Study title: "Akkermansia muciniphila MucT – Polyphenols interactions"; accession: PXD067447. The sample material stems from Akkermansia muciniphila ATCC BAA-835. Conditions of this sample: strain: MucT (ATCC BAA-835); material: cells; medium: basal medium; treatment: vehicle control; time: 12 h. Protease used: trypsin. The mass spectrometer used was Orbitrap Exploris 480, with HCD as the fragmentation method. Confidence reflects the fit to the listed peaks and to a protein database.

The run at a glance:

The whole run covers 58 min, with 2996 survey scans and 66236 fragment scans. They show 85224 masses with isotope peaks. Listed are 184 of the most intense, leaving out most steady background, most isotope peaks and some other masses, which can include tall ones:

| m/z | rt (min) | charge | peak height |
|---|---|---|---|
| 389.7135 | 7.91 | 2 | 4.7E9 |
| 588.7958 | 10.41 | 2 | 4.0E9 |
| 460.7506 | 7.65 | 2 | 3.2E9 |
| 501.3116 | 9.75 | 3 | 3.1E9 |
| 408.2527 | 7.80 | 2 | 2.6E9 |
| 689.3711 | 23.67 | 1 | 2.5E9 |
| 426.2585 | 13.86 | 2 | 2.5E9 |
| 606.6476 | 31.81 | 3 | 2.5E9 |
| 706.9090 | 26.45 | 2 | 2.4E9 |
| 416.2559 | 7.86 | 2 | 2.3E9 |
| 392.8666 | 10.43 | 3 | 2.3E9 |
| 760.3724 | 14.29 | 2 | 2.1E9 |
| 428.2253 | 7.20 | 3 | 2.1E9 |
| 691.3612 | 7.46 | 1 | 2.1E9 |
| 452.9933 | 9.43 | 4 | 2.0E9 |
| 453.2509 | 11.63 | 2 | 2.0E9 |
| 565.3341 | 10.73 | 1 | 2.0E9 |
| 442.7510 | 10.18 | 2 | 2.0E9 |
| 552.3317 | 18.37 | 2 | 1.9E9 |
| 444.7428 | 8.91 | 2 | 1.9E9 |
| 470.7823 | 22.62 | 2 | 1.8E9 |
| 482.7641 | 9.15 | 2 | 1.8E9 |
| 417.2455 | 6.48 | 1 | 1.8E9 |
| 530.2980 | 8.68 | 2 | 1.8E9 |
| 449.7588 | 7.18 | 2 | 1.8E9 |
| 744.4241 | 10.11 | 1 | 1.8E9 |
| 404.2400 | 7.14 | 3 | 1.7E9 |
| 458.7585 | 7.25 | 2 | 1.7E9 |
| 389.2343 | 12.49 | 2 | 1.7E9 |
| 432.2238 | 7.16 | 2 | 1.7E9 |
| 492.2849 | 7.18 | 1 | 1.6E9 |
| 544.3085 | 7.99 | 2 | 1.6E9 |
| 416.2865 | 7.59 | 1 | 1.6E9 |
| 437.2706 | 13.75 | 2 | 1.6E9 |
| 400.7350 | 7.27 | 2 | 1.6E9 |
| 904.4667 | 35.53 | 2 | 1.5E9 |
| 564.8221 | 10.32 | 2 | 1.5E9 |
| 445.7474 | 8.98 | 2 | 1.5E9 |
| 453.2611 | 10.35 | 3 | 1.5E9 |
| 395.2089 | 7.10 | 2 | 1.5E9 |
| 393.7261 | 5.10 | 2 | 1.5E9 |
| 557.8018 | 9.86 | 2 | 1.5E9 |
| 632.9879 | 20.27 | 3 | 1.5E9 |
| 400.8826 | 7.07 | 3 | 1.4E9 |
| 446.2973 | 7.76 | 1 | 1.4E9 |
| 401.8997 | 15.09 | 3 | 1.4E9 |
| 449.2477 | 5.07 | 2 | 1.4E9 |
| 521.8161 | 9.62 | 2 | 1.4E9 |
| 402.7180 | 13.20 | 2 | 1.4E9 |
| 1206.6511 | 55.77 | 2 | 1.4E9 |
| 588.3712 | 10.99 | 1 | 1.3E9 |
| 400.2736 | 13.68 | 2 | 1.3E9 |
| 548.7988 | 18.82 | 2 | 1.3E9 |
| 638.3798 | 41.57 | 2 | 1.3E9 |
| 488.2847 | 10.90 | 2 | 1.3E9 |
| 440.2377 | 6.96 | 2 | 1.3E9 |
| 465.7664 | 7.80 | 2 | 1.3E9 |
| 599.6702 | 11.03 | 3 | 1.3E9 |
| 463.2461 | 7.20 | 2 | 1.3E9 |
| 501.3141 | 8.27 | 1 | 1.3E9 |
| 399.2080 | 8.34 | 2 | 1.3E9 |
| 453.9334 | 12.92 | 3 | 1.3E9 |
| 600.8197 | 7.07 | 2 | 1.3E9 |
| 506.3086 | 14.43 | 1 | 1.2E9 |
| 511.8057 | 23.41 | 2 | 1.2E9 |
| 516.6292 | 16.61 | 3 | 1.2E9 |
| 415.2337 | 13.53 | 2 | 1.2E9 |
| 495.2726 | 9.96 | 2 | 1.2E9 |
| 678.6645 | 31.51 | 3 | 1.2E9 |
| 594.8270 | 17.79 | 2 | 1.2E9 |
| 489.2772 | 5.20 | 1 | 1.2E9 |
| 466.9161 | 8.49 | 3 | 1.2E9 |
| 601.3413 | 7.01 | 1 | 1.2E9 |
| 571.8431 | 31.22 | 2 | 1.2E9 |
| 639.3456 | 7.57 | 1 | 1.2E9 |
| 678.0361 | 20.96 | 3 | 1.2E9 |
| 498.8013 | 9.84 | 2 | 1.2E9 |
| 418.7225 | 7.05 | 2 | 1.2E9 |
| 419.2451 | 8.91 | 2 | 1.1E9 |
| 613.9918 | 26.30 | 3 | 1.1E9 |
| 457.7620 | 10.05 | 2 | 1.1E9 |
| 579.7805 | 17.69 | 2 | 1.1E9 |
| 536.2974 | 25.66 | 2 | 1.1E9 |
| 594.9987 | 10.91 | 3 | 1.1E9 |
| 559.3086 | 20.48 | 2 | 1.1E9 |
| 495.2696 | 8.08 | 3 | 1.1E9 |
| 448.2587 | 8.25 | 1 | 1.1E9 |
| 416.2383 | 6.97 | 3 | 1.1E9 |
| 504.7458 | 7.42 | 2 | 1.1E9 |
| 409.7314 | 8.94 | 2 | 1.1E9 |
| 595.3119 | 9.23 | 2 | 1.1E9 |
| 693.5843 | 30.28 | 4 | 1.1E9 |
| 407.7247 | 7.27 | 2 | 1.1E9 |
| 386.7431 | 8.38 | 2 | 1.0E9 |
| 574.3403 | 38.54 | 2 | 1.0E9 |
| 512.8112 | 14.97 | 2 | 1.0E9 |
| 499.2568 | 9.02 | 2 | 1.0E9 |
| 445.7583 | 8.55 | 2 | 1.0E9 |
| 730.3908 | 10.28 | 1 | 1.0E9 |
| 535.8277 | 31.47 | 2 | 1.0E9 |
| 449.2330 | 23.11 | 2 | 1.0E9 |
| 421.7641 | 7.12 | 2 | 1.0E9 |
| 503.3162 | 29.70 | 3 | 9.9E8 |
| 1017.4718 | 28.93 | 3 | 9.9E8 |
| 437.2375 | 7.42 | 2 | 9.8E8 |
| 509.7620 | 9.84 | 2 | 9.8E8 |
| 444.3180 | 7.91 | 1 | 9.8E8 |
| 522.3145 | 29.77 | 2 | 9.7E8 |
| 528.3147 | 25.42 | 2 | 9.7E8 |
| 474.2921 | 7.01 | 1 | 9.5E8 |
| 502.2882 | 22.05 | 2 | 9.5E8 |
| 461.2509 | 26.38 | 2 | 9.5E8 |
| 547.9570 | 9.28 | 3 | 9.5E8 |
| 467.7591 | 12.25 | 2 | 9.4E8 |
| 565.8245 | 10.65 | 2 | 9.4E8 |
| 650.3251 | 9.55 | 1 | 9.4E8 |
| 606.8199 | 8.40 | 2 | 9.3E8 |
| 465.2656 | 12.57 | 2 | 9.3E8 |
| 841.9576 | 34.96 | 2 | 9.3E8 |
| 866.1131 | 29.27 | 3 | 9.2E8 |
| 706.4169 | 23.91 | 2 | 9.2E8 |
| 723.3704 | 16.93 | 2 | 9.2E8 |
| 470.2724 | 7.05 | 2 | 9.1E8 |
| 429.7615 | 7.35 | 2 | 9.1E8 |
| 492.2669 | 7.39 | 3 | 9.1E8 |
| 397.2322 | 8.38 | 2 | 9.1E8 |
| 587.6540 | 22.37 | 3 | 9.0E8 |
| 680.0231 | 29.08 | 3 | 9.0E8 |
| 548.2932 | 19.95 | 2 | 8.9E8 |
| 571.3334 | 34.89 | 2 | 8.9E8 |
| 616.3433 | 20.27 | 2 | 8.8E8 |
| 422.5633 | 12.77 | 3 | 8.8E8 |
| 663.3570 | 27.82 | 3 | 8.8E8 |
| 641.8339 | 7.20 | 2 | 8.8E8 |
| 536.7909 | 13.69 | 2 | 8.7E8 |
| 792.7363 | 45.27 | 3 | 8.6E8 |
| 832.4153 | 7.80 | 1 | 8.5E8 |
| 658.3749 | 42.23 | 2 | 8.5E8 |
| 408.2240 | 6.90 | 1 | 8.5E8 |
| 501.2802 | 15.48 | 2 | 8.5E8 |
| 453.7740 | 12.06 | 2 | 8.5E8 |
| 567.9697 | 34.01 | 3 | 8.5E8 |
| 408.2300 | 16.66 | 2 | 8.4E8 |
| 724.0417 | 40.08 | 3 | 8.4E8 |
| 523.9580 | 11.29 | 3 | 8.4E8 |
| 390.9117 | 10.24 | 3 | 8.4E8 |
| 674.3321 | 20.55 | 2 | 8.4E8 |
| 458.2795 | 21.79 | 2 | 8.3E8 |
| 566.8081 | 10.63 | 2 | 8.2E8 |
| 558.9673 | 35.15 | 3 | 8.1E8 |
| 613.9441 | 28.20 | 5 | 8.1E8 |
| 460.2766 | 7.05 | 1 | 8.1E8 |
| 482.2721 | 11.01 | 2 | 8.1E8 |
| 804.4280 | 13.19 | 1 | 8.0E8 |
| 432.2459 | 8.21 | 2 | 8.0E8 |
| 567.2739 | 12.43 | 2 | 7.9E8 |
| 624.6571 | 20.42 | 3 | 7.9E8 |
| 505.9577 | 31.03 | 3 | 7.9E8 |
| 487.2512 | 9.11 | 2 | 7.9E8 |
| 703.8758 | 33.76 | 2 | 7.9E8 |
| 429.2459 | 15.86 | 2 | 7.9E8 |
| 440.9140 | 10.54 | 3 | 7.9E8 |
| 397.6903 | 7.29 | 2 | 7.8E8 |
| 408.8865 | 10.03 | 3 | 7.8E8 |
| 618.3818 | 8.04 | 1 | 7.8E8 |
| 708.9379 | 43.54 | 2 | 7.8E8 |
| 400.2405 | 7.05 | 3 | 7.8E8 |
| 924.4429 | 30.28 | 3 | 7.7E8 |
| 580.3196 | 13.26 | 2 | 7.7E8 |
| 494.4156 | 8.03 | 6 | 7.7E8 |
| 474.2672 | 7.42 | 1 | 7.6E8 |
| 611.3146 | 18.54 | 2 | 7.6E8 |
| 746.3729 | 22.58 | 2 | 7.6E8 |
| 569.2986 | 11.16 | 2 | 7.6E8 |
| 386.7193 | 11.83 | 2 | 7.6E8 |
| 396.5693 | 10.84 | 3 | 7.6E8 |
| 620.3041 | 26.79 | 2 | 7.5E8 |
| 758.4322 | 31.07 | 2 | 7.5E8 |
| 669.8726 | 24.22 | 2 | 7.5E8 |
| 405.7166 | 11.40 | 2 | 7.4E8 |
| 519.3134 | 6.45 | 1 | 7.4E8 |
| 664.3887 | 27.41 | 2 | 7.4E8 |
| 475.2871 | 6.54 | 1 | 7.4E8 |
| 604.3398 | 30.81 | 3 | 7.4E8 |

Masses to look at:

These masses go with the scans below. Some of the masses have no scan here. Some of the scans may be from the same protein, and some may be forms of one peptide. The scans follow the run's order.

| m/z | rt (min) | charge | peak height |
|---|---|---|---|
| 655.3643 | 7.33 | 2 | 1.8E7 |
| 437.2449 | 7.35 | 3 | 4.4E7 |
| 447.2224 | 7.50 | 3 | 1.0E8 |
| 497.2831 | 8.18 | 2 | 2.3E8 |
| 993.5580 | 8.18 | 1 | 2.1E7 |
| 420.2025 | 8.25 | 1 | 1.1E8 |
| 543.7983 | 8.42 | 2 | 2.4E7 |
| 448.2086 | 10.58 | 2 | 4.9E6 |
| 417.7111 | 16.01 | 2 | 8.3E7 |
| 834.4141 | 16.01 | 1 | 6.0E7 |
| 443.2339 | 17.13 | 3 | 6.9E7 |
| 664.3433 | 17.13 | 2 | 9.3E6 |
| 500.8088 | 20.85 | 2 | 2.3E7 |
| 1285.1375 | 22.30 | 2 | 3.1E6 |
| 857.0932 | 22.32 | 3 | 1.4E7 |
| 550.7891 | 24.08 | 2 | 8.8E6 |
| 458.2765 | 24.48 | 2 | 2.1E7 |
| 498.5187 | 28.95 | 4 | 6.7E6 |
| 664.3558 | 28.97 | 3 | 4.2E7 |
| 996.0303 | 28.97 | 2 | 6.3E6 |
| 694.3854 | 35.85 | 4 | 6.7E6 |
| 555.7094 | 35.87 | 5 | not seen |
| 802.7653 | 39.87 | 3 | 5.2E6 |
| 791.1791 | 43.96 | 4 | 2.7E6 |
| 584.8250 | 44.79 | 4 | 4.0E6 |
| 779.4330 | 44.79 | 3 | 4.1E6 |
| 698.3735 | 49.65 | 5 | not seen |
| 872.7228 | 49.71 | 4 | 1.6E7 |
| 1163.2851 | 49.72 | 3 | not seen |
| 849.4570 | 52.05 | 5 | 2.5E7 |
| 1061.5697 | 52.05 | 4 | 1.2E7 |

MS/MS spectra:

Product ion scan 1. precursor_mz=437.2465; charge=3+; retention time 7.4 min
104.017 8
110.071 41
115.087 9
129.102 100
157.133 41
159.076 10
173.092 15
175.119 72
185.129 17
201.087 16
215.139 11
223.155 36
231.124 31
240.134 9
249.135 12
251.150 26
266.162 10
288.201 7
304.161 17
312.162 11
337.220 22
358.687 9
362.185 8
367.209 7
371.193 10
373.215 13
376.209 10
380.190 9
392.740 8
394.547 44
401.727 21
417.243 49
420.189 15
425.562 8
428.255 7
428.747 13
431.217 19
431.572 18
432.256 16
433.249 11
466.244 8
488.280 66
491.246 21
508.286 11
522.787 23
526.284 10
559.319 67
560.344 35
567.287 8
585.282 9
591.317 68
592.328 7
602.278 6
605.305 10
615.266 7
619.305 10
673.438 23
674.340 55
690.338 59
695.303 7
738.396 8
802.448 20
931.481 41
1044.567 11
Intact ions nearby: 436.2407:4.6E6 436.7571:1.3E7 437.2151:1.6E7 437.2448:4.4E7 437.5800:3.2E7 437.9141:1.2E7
Peaks accounted for: immonium H = 110.071, AL-CO internal = 157.133, y1 = 175.119, AL internal = 185.129, HI-CO internal = 223.155, b2-NH3 = 249.135, HI internal = 251.150, b2 = 266.162, y2 = 304.161, DAAL internal = 371.193, b6(2+) = 376.209, HIE internal = 380.190, y10(3+) = 394.547, y7(2+) = 401.727, y3 = 417.243, precursor-NH3(3+) = 431.572, y8(2+) = 466.244, y4 = 488.280, b4 = 508.286, y9(2+) = 522.787, y5 = 559.319, y10(2+) = 591.317, y6 = 674.340, y7 = 802.448, y8 = 931.481, y9 = 1044.567
Hits:
  KHIEKDAALER (confidence 0.99)
From: ATPase AAA-2 domain protein (Amuc_0059, B2ULB6)

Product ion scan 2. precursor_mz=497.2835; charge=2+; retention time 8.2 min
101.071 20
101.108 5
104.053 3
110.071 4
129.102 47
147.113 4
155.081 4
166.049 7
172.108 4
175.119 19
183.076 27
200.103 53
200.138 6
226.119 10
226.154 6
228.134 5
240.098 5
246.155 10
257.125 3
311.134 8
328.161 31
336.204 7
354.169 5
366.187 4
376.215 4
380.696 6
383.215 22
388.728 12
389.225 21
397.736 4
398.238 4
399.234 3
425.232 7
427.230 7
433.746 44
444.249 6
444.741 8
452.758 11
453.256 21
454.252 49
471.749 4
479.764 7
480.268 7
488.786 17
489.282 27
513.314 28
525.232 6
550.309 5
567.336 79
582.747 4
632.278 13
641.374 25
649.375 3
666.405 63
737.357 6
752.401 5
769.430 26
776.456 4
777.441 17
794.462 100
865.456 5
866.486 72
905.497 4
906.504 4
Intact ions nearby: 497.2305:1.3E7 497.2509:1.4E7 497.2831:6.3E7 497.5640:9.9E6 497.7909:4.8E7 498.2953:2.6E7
Peaks accounted for: immonium Q = 101.071, immonium H = 110.071, a2 = 172.108, y1 = 175.119, b2-NH3 = 183.076, b2 = 200.103, QV-CO internal = 200.138, QV internal = 228.134, y2 = 246.155, QQ internal = 257.125, b3-NH3 = 311.134, b3 = 328.161, y3-NH3 = 366.187, y3 = 383.215, y7-NH3(2+) = 389.225, y7(2+) = 397.736, y7(2+)+i = 398.238, a4 = 399.234, b4 = 427.230, y8-NH3(2+) = 453.256, y4 = 454.252, y5-NH3 = 550.309, y5 = 567.336, y6-NH3 = 649.375, y6 = 666.405, y7-NH3 = 777.441, y7 = 794.462, y8-NH3 = 905.497, y8-NH3+i = 906.504
Hits:
  AQQVLAHAR (confidence 0.99)
From: ATPase AAA-2 domain protein (Amuc_0059, B2ULB6)

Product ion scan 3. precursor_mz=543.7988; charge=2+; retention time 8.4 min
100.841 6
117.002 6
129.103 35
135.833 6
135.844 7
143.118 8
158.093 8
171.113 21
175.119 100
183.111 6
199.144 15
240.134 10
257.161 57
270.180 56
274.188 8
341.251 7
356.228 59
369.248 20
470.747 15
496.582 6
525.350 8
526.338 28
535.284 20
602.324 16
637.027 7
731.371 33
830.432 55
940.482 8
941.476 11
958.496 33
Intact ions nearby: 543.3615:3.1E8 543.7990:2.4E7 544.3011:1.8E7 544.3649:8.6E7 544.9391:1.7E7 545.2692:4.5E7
Peaks accounted for: IG-CO internal = 143.118, y1-NH3 = 158.093, IG internal = 171.113, y1 = 175.119, b2-NH3 = 240.134, b2 = 257.161, b3 = 356.228, y8-H2O(2+) = 470.747, precursor-NH3(2+) = 535.284, y5 = 602.324, y6 = 731.371, y7 = 830.432, y8-H2O = 940.482, y8-NH3 = 941.476, y8 = 958.496
Hits:
  KQVEEQIGR (confidence 0.99)
From: ATPase AAA-2 domain protein (Amuc_0059, B2ULB6)

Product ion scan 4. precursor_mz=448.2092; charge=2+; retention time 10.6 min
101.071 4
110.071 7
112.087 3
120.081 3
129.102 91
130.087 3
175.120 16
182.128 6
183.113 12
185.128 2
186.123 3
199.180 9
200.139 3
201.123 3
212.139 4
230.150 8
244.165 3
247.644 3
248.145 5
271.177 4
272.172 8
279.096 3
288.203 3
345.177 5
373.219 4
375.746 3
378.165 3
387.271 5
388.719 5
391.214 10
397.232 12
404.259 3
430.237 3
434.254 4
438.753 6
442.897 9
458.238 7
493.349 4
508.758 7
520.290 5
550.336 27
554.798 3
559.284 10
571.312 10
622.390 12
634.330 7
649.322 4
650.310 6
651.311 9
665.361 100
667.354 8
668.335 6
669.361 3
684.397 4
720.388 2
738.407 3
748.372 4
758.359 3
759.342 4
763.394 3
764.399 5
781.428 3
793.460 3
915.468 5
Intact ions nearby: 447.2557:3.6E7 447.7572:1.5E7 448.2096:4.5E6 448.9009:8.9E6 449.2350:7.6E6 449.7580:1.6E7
Peaks accounted for: immonium R-NH3 = 112.087, immonium F = 120.081, y1 = 175.120, y2 = 272.172, y3 = 373.219, y4 = 520.290, y5 = 634.330, y6 = 748.372
Hits:
  M(ox)NNFTPR (confidence 0.90)
From: ATPase AAA-2 domain protein (Amuc_0059, B2ULB6)
Likely interfering peptide: QVTTCQLHMRK/3 at m/z 448.90, with y3 = 434.254, y4 = 571.312, y5 = 684.397, y7 = 915.468

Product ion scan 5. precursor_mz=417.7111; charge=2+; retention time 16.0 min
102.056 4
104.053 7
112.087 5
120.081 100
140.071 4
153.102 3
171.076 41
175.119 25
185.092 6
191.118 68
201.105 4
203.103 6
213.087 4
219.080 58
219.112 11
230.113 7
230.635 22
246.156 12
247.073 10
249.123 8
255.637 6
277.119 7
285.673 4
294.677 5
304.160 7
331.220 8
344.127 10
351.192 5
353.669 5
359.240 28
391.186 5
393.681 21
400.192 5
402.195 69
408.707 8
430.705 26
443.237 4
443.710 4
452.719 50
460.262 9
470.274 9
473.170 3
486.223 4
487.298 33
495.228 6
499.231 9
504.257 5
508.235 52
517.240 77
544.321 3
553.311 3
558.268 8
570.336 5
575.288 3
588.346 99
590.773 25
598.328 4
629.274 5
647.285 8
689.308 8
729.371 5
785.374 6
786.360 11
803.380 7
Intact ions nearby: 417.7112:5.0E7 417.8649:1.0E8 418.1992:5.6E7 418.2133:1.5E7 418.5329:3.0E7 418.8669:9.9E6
Peaks accounted for: immonium M = 104.053, immonium R-NH3 = 112.087, y1 = 175.119, a2 = 219.080, y2 = 246.156, b2 = 247.073, y5-H2O(2+) = 285.673, y5(2+) = 294.677, y6-H2O(2+) = 351.192, y3 = 359.240, precursor-H2O(2+) = 408.707, y4-NH3 = 470.274, y4 = 487.298, y5-H2O = 570.336, y5 = 588.346
Hits:
  DMTQLAR (confidence 0.99)
From: ATPase AAA-2 domain protein (Amuc_0059, B2ULB6)

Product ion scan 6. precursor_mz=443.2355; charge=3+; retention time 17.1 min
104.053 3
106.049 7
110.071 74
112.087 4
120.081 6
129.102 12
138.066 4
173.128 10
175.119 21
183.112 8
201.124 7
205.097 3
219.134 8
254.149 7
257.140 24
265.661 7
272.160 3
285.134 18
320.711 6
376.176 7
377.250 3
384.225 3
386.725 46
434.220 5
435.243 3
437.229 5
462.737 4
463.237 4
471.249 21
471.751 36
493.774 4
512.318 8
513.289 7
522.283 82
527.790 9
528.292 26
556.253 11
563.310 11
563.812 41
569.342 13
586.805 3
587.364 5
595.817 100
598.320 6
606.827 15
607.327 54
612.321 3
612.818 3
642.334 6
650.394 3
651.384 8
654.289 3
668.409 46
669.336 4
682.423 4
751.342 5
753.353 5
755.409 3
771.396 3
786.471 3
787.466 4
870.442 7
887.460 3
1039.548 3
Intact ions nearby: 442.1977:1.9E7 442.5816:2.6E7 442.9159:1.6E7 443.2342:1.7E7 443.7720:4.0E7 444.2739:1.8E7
Peaks accounted for: immonium H = 110.071, immonium R-NH3 = 112.087, immonium F = 120.081, y1 = 175.119, FG internal = 205.097, a2 = 257.140, y4(2+) = 265.661, b2 = 285.134, y6(2+) = 386.725, precursor-H2O(3+) = 437.229, y8(2+) = 493.774, y4-NH3 = 513.289, y9(2+) = 522.283, b5 = 556.253, y10(2+) = 595.817, y5-NH3 = 642.334, b6 = 669.336, y6-NH3 = 755.409, y7-NH3 = 870.442, y7 = 887.460
Hits:
  HFGVDLEQARR (confidence 0.99)
From: ATPase AAA-2 domain protein (Amuc_0059, B2ULB6)
Likely interfering peptide: VGKNLGVIS/2 at m/z 443.77, with y1 = 106.049, y2 = 219.134, b5 = 512.318, b6 = 569.342, b7 = 668.409, y8 = 787.466

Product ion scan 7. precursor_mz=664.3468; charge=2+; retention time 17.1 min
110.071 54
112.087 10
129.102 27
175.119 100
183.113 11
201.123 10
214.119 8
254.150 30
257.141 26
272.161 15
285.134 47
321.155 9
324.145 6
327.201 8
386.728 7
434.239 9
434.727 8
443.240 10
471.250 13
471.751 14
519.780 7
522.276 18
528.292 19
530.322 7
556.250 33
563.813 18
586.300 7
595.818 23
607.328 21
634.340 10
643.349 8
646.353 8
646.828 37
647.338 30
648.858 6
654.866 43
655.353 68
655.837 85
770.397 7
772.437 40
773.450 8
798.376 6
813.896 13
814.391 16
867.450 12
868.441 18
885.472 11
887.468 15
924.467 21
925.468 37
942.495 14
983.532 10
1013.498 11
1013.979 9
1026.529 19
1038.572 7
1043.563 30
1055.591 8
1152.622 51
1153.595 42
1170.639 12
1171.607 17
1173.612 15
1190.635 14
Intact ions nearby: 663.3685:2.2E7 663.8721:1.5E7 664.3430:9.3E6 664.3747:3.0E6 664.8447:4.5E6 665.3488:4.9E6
The same neutral mass as scan 6, in a different charge state and at about the same time. The peaks in common include scan 6's b2, b5, y1, y6(2+), y7, y9(2+) and y10(2+).
Peaks accounted for: immonium H = 110.071, immonium R-NH3 = 112.087, y1 = 175.119, a2 = 257.141, b2 = 285.134, b3-H2O = 324.145, y6(2+) = 386.728, y9(2+) = 522.276, y4 = 530.322, b5 = 556.250, y10(2+) = 595.818, precursor-H2O(2+) = 655.353, precursor-NH3(2+) = 655.837, y6 = 772.437, b7 = 798.376, y7 = 887.468, y9-NH3 = 1026.529, y9 = 1043.563, b10 = 1153.595, y10-NH3 = 1173.612, y10 = 1190.635
Hits:
  HFGVDLEQARR (confidence 0.99)
From: ATPase AAA-2 domain protein (Amuc_0059, B2ULB6)

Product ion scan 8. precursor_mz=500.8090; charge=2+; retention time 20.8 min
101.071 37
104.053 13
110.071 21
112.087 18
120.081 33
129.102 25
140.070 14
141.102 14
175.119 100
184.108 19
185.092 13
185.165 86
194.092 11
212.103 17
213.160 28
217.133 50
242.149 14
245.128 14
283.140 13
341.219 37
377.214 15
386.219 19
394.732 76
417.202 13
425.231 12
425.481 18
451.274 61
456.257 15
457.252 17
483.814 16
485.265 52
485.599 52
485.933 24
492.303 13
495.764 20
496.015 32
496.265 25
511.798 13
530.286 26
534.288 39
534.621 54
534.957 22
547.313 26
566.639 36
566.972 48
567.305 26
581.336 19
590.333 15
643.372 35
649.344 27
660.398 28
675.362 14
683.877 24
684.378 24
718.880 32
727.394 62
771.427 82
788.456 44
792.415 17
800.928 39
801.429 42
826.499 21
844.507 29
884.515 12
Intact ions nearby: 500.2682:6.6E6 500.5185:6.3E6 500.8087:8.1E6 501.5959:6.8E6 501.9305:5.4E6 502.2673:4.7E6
Peaks accounted for: immonium Q = 101.071, immonium R-NH3 = 112.087, y1 = 175.119, a2 = 185.165, b2 = 213.160, b3 = 341.219, y6-NH3(2+) = 386.219, y6(2+) = 394.732, y3-NH3 = 417.202, y7(2+) = 451.274, y4-NH3 = 530.286, y4 = 547.313, y5-NH3 = 643.372, y5 = 660.398, y6-NH3 = 771.427, y6 = 788.456, b7 = 826.499, y7-NH3 = 884.515
Hits:
  VIQILCRR (confidence 0.99)
From: ATPase AAA-2 domain protein (Amuc_0059, B2ULB6)

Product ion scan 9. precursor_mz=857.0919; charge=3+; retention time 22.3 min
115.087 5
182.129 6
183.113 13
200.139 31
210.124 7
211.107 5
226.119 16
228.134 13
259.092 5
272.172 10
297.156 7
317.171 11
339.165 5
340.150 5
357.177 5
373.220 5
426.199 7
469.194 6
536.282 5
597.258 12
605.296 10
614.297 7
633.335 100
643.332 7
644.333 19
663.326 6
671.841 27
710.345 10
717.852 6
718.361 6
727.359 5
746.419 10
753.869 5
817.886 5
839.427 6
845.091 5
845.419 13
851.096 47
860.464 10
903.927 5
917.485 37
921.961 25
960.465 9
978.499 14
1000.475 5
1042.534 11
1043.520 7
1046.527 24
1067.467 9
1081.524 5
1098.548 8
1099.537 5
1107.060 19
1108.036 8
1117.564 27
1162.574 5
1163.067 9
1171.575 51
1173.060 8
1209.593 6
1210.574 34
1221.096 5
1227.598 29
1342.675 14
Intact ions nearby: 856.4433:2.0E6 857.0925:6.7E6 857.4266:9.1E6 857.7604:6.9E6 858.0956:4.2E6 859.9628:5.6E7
Peaks accounted for: a2 = 200.139, b2-H2O = 210.124, b2-NH3 = 211.107, PQ internal = 226.119, b2 = 228.134, EE internal = 259.092, y2 = 272.172, PQA internal = 297.156, y5(2+) = 317.171, b3-H2O = 339.165, b3-NH3 = 340.150, b3 = 357.177, y3 = 373.220, EPQA internal = 426.199, b4-NH3 = 469.194, y4 = 536.282, b11-H2O(2+) = 605.296, b11(2+) = 614.297, y5 = 633.335, y12-NH3(2+) = 663.326, y12(2+) = 671.841, b13-H2O(2+) = 717.852, b6 = 727.359, y6 = 746.419, b14-NH3(2+) = 753.869, b15-H2O(2+) = 817.886, precursor-H2O(3+) = 851.096, y7 = 860.464, y8 = 917.485, y17(2+) = 921.961, b18-NH3(2+) = 960.465, y18(2+) = 978.499, y19(2+) = 1042.534, y9 = 1046.527, b10-NH3 = 1081.524, b10 = 1098.548, y20(2+) = 1107.060, y10 = 1117.564, y21-H2O(2+) = 1162.574, y21-NH3(2+) = 1163.067, y21(2+) = 1171.575, b11-H2O = 1209.593, b11-NH3 = 1210.574, y22(2+) = 1221.096, b11 = 1227.598, y12 = 1342.675
Hits:
  QVEEQIGRGTEPQAEGNIPYTPR (confidence 0.99)
From: ATPase AAA-2 domain protein (Amuc_0059, B2ULB6)

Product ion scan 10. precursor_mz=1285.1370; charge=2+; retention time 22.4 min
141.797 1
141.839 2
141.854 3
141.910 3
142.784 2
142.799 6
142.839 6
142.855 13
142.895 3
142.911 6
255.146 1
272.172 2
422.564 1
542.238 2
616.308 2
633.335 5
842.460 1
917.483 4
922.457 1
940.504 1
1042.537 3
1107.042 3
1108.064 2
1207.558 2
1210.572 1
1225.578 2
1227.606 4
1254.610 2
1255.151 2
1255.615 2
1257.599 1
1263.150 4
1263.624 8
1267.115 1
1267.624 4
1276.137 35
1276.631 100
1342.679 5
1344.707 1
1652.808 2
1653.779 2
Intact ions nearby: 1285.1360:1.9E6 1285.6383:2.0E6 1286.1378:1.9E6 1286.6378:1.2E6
Same neutral mass as scan 9, at another charge and at about the same time. Shared peaks include scan 9's b11, y2, y5, y8, y12, y19(2+) and y20(2+).
Peaks accounted for: y2-NH3 = 255.146, y2 = 272.172, y5-NH3 = 616.308, y5 = 633.335, y7-H2O = 842.460, y8 = 917.483, b8-H2O = 922.457, y19(2+) = 1042.537, y20(2+) = 1107.042, b11-NH3 = 1210.572, b11 = 1227.606, precursor-H2O(2+) = 1276.137, precursor-NH3(2+) = 1276.631, y12 = 1342.679, b15 = 1652.808
Hits:
  QVEEQIGRGTEPQAEGNIPYTPR (confidence 0.90)
From: ATPase AAA-2 domain protein (Amuc_0059, B2ULB6)

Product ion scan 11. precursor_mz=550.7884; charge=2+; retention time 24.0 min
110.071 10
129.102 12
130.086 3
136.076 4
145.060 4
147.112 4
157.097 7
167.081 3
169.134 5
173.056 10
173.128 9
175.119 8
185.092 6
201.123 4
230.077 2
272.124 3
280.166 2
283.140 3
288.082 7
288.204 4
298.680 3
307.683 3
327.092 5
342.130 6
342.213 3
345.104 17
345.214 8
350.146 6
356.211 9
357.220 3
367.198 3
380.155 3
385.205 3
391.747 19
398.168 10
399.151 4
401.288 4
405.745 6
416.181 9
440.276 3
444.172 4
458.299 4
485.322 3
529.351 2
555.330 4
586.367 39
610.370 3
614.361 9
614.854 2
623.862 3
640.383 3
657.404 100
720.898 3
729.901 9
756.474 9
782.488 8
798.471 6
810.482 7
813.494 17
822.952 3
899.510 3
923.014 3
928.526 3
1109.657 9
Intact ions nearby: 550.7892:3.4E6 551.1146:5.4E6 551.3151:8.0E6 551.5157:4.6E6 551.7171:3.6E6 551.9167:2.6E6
Peaks accounted for: GV-CO internal = 129.102, a2 = 145.060, GV internal = 157.097, b2 = 173.056, y1 = 175.119, GDG internal = 230.077, DGV internal = 272.124, b3 = 288.082, y2 = 288.204, b4-H2O = 327.092, b4 = 345.104, y3 = 401.288, a5 = 416.181, b5 = 444.172, y4 = 529.351, y5 = 586.367, y6-NH3 = 640.383, y6 = 657.404, y7 = 756.474, y8 = 813.494, y9 = 928.526
Hits:
  DGDGVAGQILR (confidence 0.99)
From: ATPase AAA-2 domain protein (Amuc_0059, B2ULB6)
Likely interfering peptide: SIRKEPVPSLSVPDHPLTPKDLPTK/5 at m/z 551.11, with y1 = 147.112, b2 = 201.123, y3 = 345.214, y4 = 458.299, b4 = 485.322, b5 = 614.361, y7 = 798.471, b7 = 810.482, y10 = 1109.657

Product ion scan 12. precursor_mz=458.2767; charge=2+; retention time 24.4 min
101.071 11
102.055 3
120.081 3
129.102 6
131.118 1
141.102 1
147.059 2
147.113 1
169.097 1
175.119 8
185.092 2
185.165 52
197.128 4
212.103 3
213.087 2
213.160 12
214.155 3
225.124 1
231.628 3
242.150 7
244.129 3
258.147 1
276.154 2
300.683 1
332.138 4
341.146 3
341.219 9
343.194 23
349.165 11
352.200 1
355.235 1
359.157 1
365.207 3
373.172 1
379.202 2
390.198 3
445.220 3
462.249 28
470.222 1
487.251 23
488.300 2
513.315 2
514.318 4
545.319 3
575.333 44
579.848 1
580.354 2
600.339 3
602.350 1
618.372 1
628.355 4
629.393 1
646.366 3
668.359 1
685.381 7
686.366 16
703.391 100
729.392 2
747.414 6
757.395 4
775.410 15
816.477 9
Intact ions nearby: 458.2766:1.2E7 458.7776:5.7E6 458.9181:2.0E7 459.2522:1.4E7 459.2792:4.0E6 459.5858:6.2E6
Compared with scan 8, this peptide measures about 85.06 Da lighter. Recurring here: that scan's b2, b3 and y1. Moved by the same mass, divided by the ion's charge: that scan's y4 to 462.249 (y3 here), y5 to 575.333 (y4 here), y6 to 703.391 (y5 here), y6(2+) to 352.200 (y5(2+) here).
Peaks accounted for: immonium Q = 101.071, y1 = 175.119, a2 = 185.165, b2 = 213.160, IQ-CO internal = 214.155, IQ internal = 242.150, y2-NH3 = 332.138, b3 = 341.219, y2 = 349.165, y5(2+) = 352.200, IQI internal = 355.235, y3-NH3 = 445.220, y3 = 462.249, y4 = 575.333, y5-NH3 = 686.366, y5 = 703.391, y6 = 816.477
Hits:
  VIQILC(pam)R (confidence 0.90)
From: ATPase AAA-2 domain protein (Amuc_0059, B2ULB6)

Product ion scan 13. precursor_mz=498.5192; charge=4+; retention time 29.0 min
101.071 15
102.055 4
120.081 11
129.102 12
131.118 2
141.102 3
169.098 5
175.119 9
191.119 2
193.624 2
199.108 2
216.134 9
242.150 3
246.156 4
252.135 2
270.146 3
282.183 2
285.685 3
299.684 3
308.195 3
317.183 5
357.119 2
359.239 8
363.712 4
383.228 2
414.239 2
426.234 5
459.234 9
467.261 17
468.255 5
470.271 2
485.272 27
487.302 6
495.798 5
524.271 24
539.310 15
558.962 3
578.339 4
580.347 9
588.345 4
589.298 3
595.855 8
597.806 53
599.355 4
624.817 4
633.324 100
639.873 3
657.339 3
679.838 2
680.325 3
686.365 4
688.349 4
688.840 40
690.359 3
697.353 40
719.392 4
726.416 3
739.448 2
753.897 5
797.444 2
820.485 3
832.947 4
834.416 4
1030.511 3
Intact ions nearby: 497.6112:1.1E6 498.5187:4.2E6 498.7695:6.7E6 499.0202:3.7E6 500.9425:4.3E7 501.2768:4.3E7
Against scan 5, the neutral mass is about 1156.64 Da heavier. Shared peaks include scan 5's y1, y2, y3, y4 and y5.
Peaks accounted for: immonium Q = 101.071, immonium F = 120.081, PA-CO internal = 141.102, PA internal = 169.098, y1 = 175.119, b2-NH3 = 199.108, b2 = 216.134, LQ internal = 242.150, y2 = 246.156, TPA-H2O internal = 252.135, TPA internal = 270.146, PAL internal = 282.183, b6(2+) = 299.684, b3 = 317.183, y3 = 359.239, b7(2+) = 363.712, TPAL internal = 383.228, b4 = 414.239, b5-H2O = 467.261, y4-NH3 = 470.271, b5 = 485.272, y4 = 487.302, y9(2+) = 524.271, y15(3+) = 558.962, b6-H2O = 580.347, y5 = 588.345, y10-NH3(2+) = 589.298, y10(2+) = 597.806, y11-NH3(2+) = 624.817, y11(2+) = 633.324, y12-H2O(2+) = 688.349, y12-NH3(2+) = 688.840, y12(2+) = 697.353, y6 = 719.392, b7 = 726.416, y13(2+) = 753.897, b8 = 797.444, y7 = 834.416, y9-NH3 = 1030.511
Hits:
  SKTPALQAFGRDMTQLAR (confidence 0.99)
From: ATPase AAA-2 domain protein (Amuc_0059, B2ULB6)

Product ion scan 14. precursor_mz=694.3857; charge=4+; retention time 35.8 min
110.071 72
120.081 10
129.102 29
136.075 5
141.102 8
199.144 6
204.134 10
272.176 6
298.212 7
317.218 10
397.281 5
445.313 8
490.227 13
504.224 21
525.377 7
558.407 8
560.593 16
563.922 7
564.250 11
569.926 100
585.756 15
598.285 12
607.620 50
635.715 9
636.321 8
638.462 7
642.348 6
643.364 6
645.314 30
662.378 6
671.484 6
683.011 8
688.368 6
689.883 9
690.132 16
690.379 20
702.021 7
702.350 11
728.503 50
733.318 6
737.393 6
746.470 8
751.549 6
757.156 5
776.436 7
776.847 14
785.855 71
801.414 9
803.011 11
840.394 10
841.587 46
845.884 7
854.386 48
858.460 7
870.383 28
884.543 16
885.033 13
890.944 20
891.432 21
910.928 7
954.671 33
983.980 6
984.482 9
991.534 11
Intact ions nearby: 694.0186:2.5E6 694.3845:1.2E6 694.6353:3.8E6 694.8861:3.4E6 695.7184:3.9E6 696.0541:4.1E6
Peaks accounted for: immonium H = 110.071, immonium F = 120.081, y1-H2O = 129.102, immonium Y = 136.075, y2 = 204.134, y3 = 317.218, LLLG internal = 397.281, y4 = 445.313, b8(2+) = 504.224, b14(3+) = 569.926, b9(2+) = 585.756, b15(3+) = 607.620, y17(3+) = 635.715, b16(3+) = 645.314, y6 = 671.484, b17(3+) = 683.011, precursor-H2O(4+) = 689.883, precursor-NH3(4+) = 690.132, precursor-NH3(4+)+i = 690.379, b18(3+) = 702.021, b18(3+)+i = 702.350, y7 = 728.503, y14(2+) = 746.470, b13-H2O(2+) = 776.847, b13(2+) = 785.855, y15(2+) = 803.011, y8 = 841.587, b14(2+) = 854.386, b7 = 870.383, y16(2+) = 884.543, b15(2+) = 910.928, y9 = 954.671
Hits:
  EADRFNHHYIGTEHLLLGLLKLGK (confidence 0.99)
From: ATPase AAA-2 domain protein (Amuc_0059, B2ULB6)

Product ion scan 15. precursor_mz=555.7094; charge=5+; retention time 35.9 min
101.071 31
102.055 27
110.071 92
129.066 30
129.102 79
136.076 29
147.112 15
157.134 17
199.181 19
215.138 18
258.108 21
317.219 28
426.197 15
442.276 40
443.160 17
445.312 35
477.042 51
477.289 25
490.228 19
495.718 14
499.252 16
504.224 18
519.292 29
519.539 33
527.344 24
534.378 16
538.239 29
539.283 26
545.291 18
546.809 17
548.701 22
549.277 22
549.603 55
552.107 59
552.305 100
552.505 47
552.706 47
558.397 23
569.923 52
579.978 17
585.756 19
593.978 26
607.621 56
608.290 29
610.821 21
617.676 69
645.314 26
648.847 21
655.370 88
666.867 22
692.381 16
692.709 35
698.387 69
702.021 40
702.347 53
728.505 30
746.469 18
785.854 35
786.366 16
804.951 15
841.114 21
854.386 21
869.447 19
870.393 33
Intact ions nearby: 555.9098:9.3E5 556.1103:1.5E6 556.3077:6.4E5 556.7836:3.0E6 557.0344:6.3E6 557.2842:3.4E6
The same neutral mass as scan 14, in a different charge state and at about the same time. The peaks in common include that scan's b14(3+), b15(3+), b16(3+), b18(3+), y3, y4, y7 and y14(2+).
Peaks accounted for: a1 = 102.055, immonium H = 110.071, y1-H2O = 129.102, immonium Y = 136.076, y1 = 147.112, y3 = 317.219, y4 = 445.312, b8-NH3(2+) = 495.718, b8(2+) = 504.224, y10(2+) = 534.378, precursor-H2O(5+) = 552.107, precursor-NH3(5+) = 552.305, precursor-NH3(5+)+i = 552.505, precursor-NH3(5+)+2i = 552.706, y5 = 558.397, b14(3+) = 569.923, b9(2+) = 585.756, b15(3+) = 607.621, b16(3+) = 645.314, b18(3+) = 702.021, y7 = 728.505, y14(2+) = 746.469, b13(2+) = 785.854, b14(2+) = 854.386, b7 = 870.393
Hits:
  EADRFNHHYIGTEHLLLGLLKLGK (confidence 0.99)
From: ATPase AAA-2 domain protein (Amuc_0059, B2ULB6)

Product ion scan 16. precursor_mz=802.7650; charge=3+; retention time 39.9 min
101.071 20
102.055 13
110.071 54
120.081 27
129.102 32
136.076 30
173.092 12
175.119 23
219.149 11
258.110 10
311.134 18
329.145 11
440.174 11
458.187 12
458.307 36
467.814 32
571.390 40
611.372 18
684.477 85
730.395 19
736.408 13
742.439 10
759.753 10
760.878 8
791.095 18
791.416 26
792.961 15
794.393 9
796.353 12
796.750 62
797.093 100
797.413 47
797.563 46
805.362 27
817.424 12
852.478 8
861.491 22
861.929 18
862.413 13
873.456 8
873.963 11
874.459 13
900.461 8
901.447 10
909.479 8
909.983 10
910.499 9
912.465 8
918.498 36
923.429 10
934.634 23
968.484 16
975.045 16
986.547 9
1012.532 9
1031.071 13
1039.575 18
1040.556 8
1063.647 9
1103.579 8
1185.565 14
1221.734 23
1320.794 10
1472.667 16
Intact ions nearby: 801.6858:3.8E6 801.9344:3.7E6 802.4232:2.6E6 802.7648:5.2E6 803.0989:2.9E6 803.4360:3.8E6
Peaks accounted for: immonium Q = 101.071, a1 = 102.055, immonium H = 110.071, immonium Y = 136.076, a2 = 173.092, y1 = 175.119, QE internal = 258.110, b3-H2O = 311.134, b3 = 329.145, b4-H2O = 440.174, b4 = 458.187, y4 = 458.307, y8(2+) = 467.814, y5 = 571.390, y11(2+) = 611.372, y6 = 684.477, y13(2+) = 742.439, y20(3+) = 759.753, y14(2+) = 792.961, b14-H2O(2+) = 796.353, precursor-H2O(3+) = 796.750, precursor-NH3(3+) = 797.093, y7 = 797.563, b14(2+) = 805.362, y15-H2O(2+) = 852.478, y15(2+) = 861.491, y16-NH3(2+) = 909.983, y16(2+) = 918.498, b8 = 923.429, y8 = 934.634, y17(2+) = 975.045, y18-NH3(2+) = 1031.071, y18(2+) = 1039.575, y9 = 1063.647, b10 = 1185.565, y11 = 1221.734, y12 = 1320.794, b13 = 1472.667
Hits:
  EAQELNHTYVGTEHLLLGLIR (confidence 0.99)
From: ATPase AAA-2 domain protein (Amuc_0059, B2ULB6)

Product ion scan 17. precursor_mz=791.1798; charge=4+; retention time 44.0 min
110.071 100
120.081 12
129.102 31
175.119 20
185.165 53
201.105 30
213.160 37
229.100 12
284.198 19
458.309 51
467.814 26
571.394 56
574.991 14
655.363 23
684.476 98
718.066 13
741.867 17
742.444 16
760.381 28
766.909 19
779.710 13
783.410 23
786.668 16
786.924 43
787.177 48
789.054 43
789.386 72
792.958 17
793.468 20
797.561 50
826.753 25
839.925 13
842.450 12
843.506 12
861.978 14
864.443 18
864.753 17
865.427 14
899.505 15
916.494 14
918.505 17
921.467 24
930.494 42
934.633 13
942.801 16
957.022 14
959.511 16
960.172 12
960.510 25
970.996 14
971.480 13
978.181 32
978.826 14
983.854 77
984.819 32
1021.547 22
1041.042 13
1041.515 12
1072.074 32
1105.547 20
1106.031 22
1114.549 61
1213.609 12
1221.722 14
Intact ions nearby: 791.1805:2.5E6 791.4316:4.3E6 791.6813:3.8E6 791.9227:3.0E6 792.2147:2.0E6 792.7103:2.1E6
Compared with scan 16, the neutral mass is about 755.42 Da heavier. Recurring here: that scan's y6, y7, y8, y8(2+), y11, y13(2+), y14(2+) and y16(2+). Shifted by that mass: scan 16's b4 to 1213.609 (b11 here).
Peaks accounted for: immonium H = 110.071, y1 = 175.119, a2 = 185.165, b2 = 213.160, b3 = 284.198, y4 = 458.309, y8(2+) = 467.814, y5 = 571.394, y6 = 684.476, y13(2+) = 742.444, precursor-H2O(4+) = 786.668, precursor-NH3(4+) = 786.924, precursor-NH3(4+)+i = 787.177, b21(3+) = 789.054, b14(2+) = 789.386, y14(2+) = 792.958, y7 = 797.561, b22(3+) = 826.753, b15(2+) = 839.925, b23(3+) = 864.443, y24(3+) = 916.494, y16(2+) = 918.505, b16(2+) = 921.467, y8 = 934.633, y25(3+) = 960.172, y25(3+)+i = 960.510, b17(2+) = 970.996, y26(3+) = 983.854, y27(3+) = 1021.547, b19-NH3(2+) = 1041.515, b20-H2O(2+) = 1105.547, b20-NH3(2+) = 1106.031, b20(2+) = 1114.549, b11 = 1213.609, y11 = 1221.722
Hits:
  VLAMANREAQELNHTYVGTEHLLLGLIR (confidence 0.99)
From: ATPase AAA-2 domain protein (Amuc_0059, B2ULB6)

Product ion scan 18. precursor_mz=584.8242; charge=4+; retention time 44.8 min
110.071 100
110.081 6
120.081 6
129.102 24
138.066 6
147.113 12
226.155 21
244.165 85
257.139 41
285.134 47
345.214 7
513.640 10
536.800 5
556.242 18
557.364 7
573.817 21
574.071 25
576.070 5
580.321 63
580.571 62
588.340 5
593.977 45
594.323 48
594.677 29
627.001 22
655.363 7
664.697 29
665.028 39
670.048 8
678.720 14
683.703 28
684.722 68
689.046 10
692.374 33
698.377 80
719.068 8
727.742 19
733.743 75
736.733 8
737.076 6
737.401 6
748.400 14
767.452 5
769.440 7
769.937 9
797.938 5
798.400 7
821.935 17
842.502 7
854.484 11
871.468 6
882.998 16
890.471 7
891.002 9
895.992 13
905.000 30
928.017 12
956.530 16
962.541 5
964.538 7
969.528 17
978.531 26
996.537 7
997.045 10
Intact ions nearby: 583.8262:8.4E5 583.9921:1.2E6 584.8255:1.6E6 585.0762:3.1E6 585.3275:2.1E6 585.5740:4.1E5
Peaks accounted for: immonium H = 110.071, immonium F = 120.081, y1-H2O = 129.102, y1 = 147.113, y2-H2O = 226.155, y2 = 244.165, a2 = 257.139, b2 = 285.134, y3 = 345.214, y13(3+) = 513.640, y5 = 557.364, precursor-H2O(4+) = 580.321, precursor-NH3(4+) = 580.571, b15(3+) = 593.977, b16(3+) = 627.001, y6-NH3 = 655.363, b17(3+) = 664.697, b17(3+)+i = 665.028, y18(3+) = 684.722, b18(3+) = 698.377, y19(3+) = 733.743, b15(2+) = 890.471, b17(2+) = 996.537, b17(2+)+i = 997.045
Hits:
  HFGVDLEQARRELLDVLTPK (confidence 0.90)
From: ATPase AAA-2 domain protein (Amuc_0059, B2ULB6)

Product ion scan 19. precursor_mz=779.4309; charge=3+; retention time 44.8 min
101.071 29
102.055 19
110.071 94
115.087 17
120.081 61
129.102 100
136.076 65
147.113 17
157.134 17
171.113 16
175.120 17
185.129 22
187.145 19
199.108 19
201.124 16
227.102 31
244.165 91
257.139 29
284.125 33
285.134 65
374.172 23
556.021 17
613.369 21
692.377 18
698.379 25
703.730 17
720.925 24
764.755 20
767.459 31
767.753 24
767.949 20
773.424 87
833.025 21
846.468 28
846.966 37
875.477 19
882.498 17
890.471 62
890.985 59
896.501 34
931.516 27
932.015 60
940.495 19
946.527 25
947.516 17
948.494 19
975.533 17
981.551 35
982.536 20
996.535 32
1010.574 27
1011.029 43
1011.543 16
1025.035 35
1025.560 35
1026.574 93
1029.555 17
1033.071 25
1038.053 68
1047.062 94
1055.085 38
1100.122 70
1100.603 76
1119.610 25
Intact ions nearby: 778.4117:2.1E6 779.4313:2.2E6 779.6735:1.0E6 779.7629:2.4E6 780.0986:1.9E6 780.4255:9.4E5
The same neutral mass as scan 18, at another charge and at about the same time. The peaks in common include scan 18's b2, b15(2+), b17(2+), y1 and y2.
Peaks accounted for: immonium Q = 101.071, immonium E = 102.055, immonium H = 110.071, immonium F = 120.081, y1-H2O = 129.102, y1 = 147.113, TP-CO internal = 171.113, TP internal = 199.108, y2 = 244.165, a2 = 257.139, b2 = 285.134, y7-H2O = 767.459, precursor-H2O(3+) = 773.424, y15-NH3(2+) = 882.498, b15(2+) = 890.471, b17(2+) = 996.535, y9-NH3 = 1010.574, y18(2+) = 1026.574, b18-H2O(2+) = 1038.053, b18(2+) = 1047.062, y19(2+) = 1100.122
Hits:
  HFGVDLEQARRELLDVLTPK (confidence 0.90)
From: ATPase AAA-2 domain protein (Amuc_0059, B2ULB6)

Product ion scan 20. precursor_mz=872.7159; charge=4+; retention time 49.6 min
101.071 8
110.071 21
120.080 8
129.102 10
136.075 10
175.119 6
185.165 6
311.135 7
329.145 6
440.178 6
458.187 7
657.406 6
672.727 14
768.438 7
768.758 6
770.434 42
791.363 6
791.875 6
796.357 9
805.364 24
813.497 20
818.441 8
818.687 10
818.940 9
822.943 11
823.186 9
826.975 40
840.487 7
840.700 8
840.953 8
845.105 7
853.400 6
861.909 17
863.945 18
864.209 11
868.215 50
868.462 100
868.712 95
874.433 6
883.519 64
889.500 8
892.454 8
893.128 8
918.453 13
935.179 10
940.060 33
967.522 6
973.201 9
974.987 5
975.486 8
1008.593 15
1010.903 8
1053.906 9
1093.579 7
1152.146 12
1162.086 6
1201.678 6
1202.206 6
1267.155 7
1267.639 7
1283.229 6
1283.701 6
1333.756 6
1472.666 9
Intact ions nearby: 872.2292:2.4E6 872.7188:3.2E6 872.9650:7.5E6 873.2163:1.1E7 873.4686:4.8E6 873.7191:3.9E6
Relative to scan 16, this peptide measures about 1081.56 Da heavier. The peaks in common include that scan's b3, b4, b13, b14(2+) and y1. Shifted by that mass, divided by the ion's charge: that scan's y8(2+) to 1008.593 (y19(2+) here), y11(2+) to 1152.146 (y22(2+) here), y13(2+) to 1283.229 (y24(2+) here), y14(2+) to 1333.756 (y25(2+) here).
Peaks accounted for: immonium Q = 101.071, immonium H = 110.071, immonium Y = 136.075, y1 = 175.119, b3-H2O = 311.135, b3 = 329.145, b4-H2O = 440.178, b4 = 458.187, y6 = 657.406, y19(3+) = 672.727, y22(3+) = 768.438, y15(2+) = 770.434, b14-H2O(2+) = 796.357, b14(2+) = 805.364, y8 = 813.497, y16(2+) = 826.975, b15-NH3(2+) = 853.400, b15(2+) = 861.909, precursor-H2O(4+) = 868.215, precursor-NH3(4+) = 868.462, precursor-NH3(4+)+i = 868.712, y17(2+) = 883.519, y25(3+) = 889.500, b24(3+) = 892.454, b16(2+) = 918.453, y26(3+) = 935.179, y18(2+) = 940.060, y10-H2O = 967.522, y27(3+) = 973.201, b17(2+) = 974.987, b17(2+)+i = 975.486, y19(2+) = 1008.593, y28(3+) = 1010.903, y29(3+) = 1053.906, y22(2+) = 1152.146, y23(2+) = 1201.678, y24(2+) = 1283.229, y25(2+) = 1333.756, b13 = 1472.666
Hits:
  EAQELNHTYVGTEHLLLGLIRDGDGVAGQILR (confidence 0.99)
From: ATPase AAA-2 domain protein (Amuc_0059, B2ULB6)

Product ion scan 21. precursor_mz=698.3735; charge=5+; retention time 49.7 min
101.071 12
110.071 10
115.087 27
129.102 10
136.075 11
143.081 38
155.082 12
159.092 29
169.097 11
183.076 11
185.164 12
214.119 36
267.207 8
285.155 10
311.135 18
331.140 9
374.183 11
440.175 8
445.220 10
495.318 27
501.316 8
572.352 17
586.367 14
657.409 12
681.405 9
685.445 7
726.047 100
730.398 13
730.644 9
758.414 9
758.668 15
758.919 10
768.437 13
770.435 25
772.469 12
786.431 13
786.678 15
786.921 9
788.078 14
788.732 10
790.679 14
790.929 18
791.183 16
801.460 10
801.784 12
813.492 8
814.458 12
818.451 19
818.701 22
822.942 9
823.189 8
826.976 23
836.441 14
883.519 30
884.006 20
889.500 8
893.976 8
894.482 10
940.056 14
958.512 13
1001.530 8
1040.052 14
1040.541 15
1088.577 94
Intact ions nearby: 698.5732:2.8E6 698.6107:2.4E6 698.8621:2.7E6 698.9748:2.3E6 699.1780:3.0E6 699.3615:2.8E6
The same neutral mass as scan 20, at another charge and at about the same time. Shared peaks include scan 20's y6, y8, y15(2+), y16(2+), y17(2+), y18(2+), y22(3+) and y25(3+).
Peaks accounted for: immonium Q = 101.071, immonium H = 110.071, immonium Y = 136.075, b2-H2O = 183.076, b3-H2O = 311.135, b4-H2O = 440.175, y5 = 586.367, y6 = 657.409, y22(3+) = 768.437, y15(2+) = 770.435, y23(3+) = 801.460, y8 = 813.492, y16-NH3(2+) = 818.451, y16(2+) = 826.976, y17(2+) = 883.519, y25(3+) = 889.500, y18(2+) = 940.056
Hits:
  EAQELNHTYVGTEHLLLGLIRDGDGVAGQILR (confidence 0.90)
From: ATPase AAA-2 domain protein (Amuc_0059, B2ULB6)
Likely interfering peptide: AAAASGWPYEDLCEKIAELSLATPRK/4 at m/z 698.36, with b2 = 143.081, b3 = 214.119, b4 = 285.155, y4 = 501.316, y5 = 572.352, y7 = 772.469

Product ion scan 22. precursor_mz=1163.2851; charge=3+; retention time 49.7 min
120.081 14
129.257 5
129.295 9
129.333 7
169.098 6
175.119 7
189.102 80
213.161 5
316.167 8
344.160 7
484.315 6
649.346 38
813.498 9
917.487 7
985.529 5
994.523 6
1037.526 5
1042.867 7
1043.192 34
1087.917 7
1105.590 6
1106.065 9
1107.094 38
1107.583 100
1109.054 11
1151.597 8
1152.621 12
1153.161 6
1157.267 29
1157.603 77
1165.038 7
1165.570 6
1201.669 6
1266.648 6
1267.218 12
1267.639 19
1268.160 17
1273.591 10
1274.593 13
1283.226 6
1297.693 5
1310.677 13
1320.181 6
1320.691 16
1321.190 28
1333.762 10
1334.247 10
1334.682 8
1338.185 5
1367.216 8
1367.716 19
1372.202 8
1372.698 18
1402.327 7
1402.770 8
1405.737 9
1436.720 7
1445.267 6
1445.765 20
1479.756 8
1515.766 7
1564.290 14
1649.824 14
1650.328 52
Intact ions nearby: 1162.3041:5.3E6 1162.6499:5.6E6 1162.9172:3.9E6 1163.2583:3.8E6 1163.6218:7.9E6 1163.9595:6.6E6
Same neutral mass as scan 20, in a different charge state and at about the same time. Recurring here: scan 20's y1, y8, y23(2+) and y24(2+).
Peaks accounted for: y1 = 175.119, y8 = 813.498, y10 = 985.529, b20-H2O(2+) = 1107.583, precursor-H2O(3+) = 1157.267, precursor-NH3(3+) = 1157.603, y23(2+) = 1201.669, y24(2+) = 1283.226, b24(2+) = 1338.185
Hits:
  EAQELNHTYVGTEHLLLGLIRDGDGVAGQILR (confidence 0.60)
  something unlisted (confidence 0.40)
From: ATPase AAA-2 domain protein (Amuc_0059, B2ULB6), if the peptide is right

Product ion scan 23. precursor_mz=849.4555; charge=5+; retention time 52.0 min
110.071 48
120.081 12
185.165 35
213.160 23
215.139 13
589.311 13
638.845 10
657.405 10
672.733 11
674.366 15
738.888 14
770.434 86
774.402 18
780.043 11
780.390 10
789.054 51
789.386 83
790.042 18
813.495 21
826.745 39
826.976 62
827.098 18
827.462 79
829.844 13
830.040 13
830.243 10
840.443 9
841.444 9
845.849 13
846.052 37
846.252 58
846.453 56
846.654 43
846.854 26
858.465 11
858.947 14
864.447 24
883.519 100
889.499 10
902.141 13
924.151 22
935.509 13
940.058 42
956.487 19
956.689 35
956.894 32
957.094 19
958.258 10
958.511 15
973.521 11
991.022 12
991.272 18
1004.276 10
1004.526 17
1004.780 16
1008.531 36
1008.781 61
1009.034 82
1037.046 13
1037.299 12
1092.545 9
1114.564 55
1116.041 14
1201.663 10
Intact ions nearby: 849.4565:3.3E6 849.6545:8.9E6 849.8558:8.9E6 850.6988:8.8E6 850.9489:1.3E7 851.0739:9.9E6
Relative to scan 20, this peptide measures about 755.41 Da heavier. Recurring here: that scan's y8, y15(2+), y16(2+), y17(2+), y18(2+), y19(3+), y23(2+) and y25(3+).
Peaks accounted for: immonium H = 110.071, a2 = 185.165, b2 = 213.160, y6 = 657.405, y19(3+) = 672.733, y15(2+) = 770.434, b14-H2O(2+) = 780.390, b21(3+) = 789.054, b14(2+) = 789.386, y8 = 813.495, b22(3+) = 826.745, y16(2+) = 826.976, precursor-H2O(5+) = 845.849, precursor-NH3(5+) = 846.052, precursor-NH3(5+)+i = 846.252, precursor-NH3(5+)+2i = 846.453, precursor-NH3(5+)+3i = 846.654, b23(3+) = 864.447, y17(2+) = 883.519, y25(3+) = 889.499, b24(3+) = 902.141, y18(2+) = 940.058, b9 = 956.487, b20(2+) = 1114.564, y23(2+) = 1201.663
Hits:
  VLAMANREAQELNHTYVGTEHLLLGLIRDGDGVAGQILR (confidence 0.90)
From: ATPase AAA-2 domain protein (Amuc_0059, B2ULB6)

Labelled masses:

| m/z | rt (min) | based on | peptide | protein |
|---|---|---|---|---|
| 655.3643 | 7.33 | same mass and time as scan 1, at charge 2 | KHIEKDAALER | ATPase AAA-2 domain protein (B2ULB6) |
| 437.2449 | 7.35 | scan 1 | KHIEKDAALER | ATPase AAA-2 domain protein (B2ULB6) |
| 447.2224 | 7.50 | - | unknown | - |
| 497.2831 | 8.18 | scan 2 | AQQVLAHAR | ATPase AAA-2 domain protein (B2ULB6) |
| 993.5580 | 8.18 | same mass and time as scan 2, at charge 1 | AQQVLAHAR | ATPase AAA-2 domain protein (B2ULB6) |
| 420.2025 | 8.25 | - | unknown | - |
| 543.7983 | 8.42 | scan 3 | KQVEEQIGR | ATPase AAA-2 domain protein (B2ULB6) |
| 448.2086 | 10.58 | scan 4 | M(ox)NNFTPR | ATPase AAA-2 domain protein (B2ULB6) |
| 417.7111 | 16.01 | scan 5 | DMTQLAR | ATPase AAA-2 domain protein (B2ULB6) |
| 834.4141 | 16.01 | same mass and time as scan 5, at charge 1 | DMTQLAR | ATPase AAA-2 domain protein (B2ULB6) |
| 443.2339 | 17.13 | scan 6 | HFGVDLEQARR | ATPase AAA-2 domain protein (B2ULB6) |
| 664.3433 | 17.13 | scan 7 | HFGVDLEQARR | ATPase AAA-2 domain protein (B2ULB6) |
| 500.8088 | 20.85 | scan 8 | VIQILCRR | ATPase AAA-2 domain protein (B2ULB6) |
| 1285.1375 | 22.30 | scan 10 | QVEEQIGRGTEPQAEGNIPYTPR | ATPase AAA-2 domain protein (B2ULB6) |
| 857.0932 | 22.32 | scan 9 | QVEEQIGRGTEPQAEGNIPYTPR | ATPase AAA-2 domain protein (B2ULB6) |
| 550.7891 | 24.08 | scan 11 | DGDGVAGQILR | ATPase AAA-2 domain protein (B2ULB6) |
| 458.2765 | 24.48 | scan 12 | VIQILC(pam)R | ATPase AAA-2 domain protein (B2ULB6) |
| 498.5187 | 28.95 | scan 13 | SKTPALQAFGRDMTQLAR | ATPase AAA-2 domain protein (B2ULB6) |
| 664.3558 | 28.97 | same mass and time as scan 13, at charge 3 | SKTPALQAFGRDMTQLAR | ATPase AAA-2 domain protein (B2ULB6) |
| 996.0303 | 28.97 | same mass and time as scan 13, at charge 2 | SKTPALQAFGRDMTQLAR | ATPase AAA-2 domain protein (B2ULB6) |
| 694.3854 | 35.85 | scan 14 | EADRFNHHYIGTEHLLLGLLKLGK | ATPase AAA-2 domain protein (B2ULB6) |
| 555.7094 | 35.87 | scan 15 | EADRFNHHYIGTEHLLLGLLKLGK | ATPase AAA-2 domain protein (B2ULB6) |
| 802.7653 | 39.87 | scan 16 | EAQELNHTYVGTEHLLLGLIR | ATPase AAA-2 domain protein (B2ULB6) |
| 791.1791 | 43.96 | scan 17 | VLAMANREAQELNHTYVGTEHLLLGLIR | ATPase AAA-2 domain protein (B2ULB6) |
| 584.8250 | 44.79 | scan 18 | HFGVDLEQARRELLDVLTPK | ATPase AAA-2 domain protein (B2ULB6) |
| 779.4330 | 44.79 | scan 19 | HFGVDLEQARRELLDVLTPK | ATPase AAA-2 domain protein (B2ULB6) |
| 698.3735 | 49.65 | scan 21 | EAQELNHTYVGTEHLLLGLIRDGDGVAGQILR | ATPase AAA-2 domain protein (B2ULB6) |
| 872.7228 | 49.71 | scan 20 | EAQELNHTYVGTEHLLLGLIRDGDGVAGQILR | ATPase AAA-2 domain protein (B2ULB6) |
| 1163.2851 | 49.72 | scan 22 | EAQELNHTYVGTEHLLLGLIRDGDGVAGQILR (uncertain) | ATPase AAA-2 domain protein (B2ULB6), if the peptide is right |
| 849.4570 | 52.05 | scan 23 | VLAMANREAQELNHTYVGTEHLLLGLIRDGDGVAGQILR | ATPase AAA-2 domain protein (B2ULB6) |
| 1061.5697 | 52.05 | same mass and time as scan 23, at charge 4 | VLAMANREAQELNHTYVGTEHLLLGLIRDGDGVAGQILR | ATPase AAA-2 domain protein (B2ULB6) |

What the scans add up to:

- Scans 1, 2, 3, 4, 5, 6, 7, 8, 9, 10, 11, 12, 13, 14, 15, 16, 17, 18, 19, 20, 21 and 23: 17 peptides of ATPase AAA-2 domain protein (Amuc_0059, B2ULB6). These scans cover residues 1-16, 18-41, 60-83, 87-145, 187-204, 221-228 and 351-361 of its 860 residues. Scan 22 may belong here too.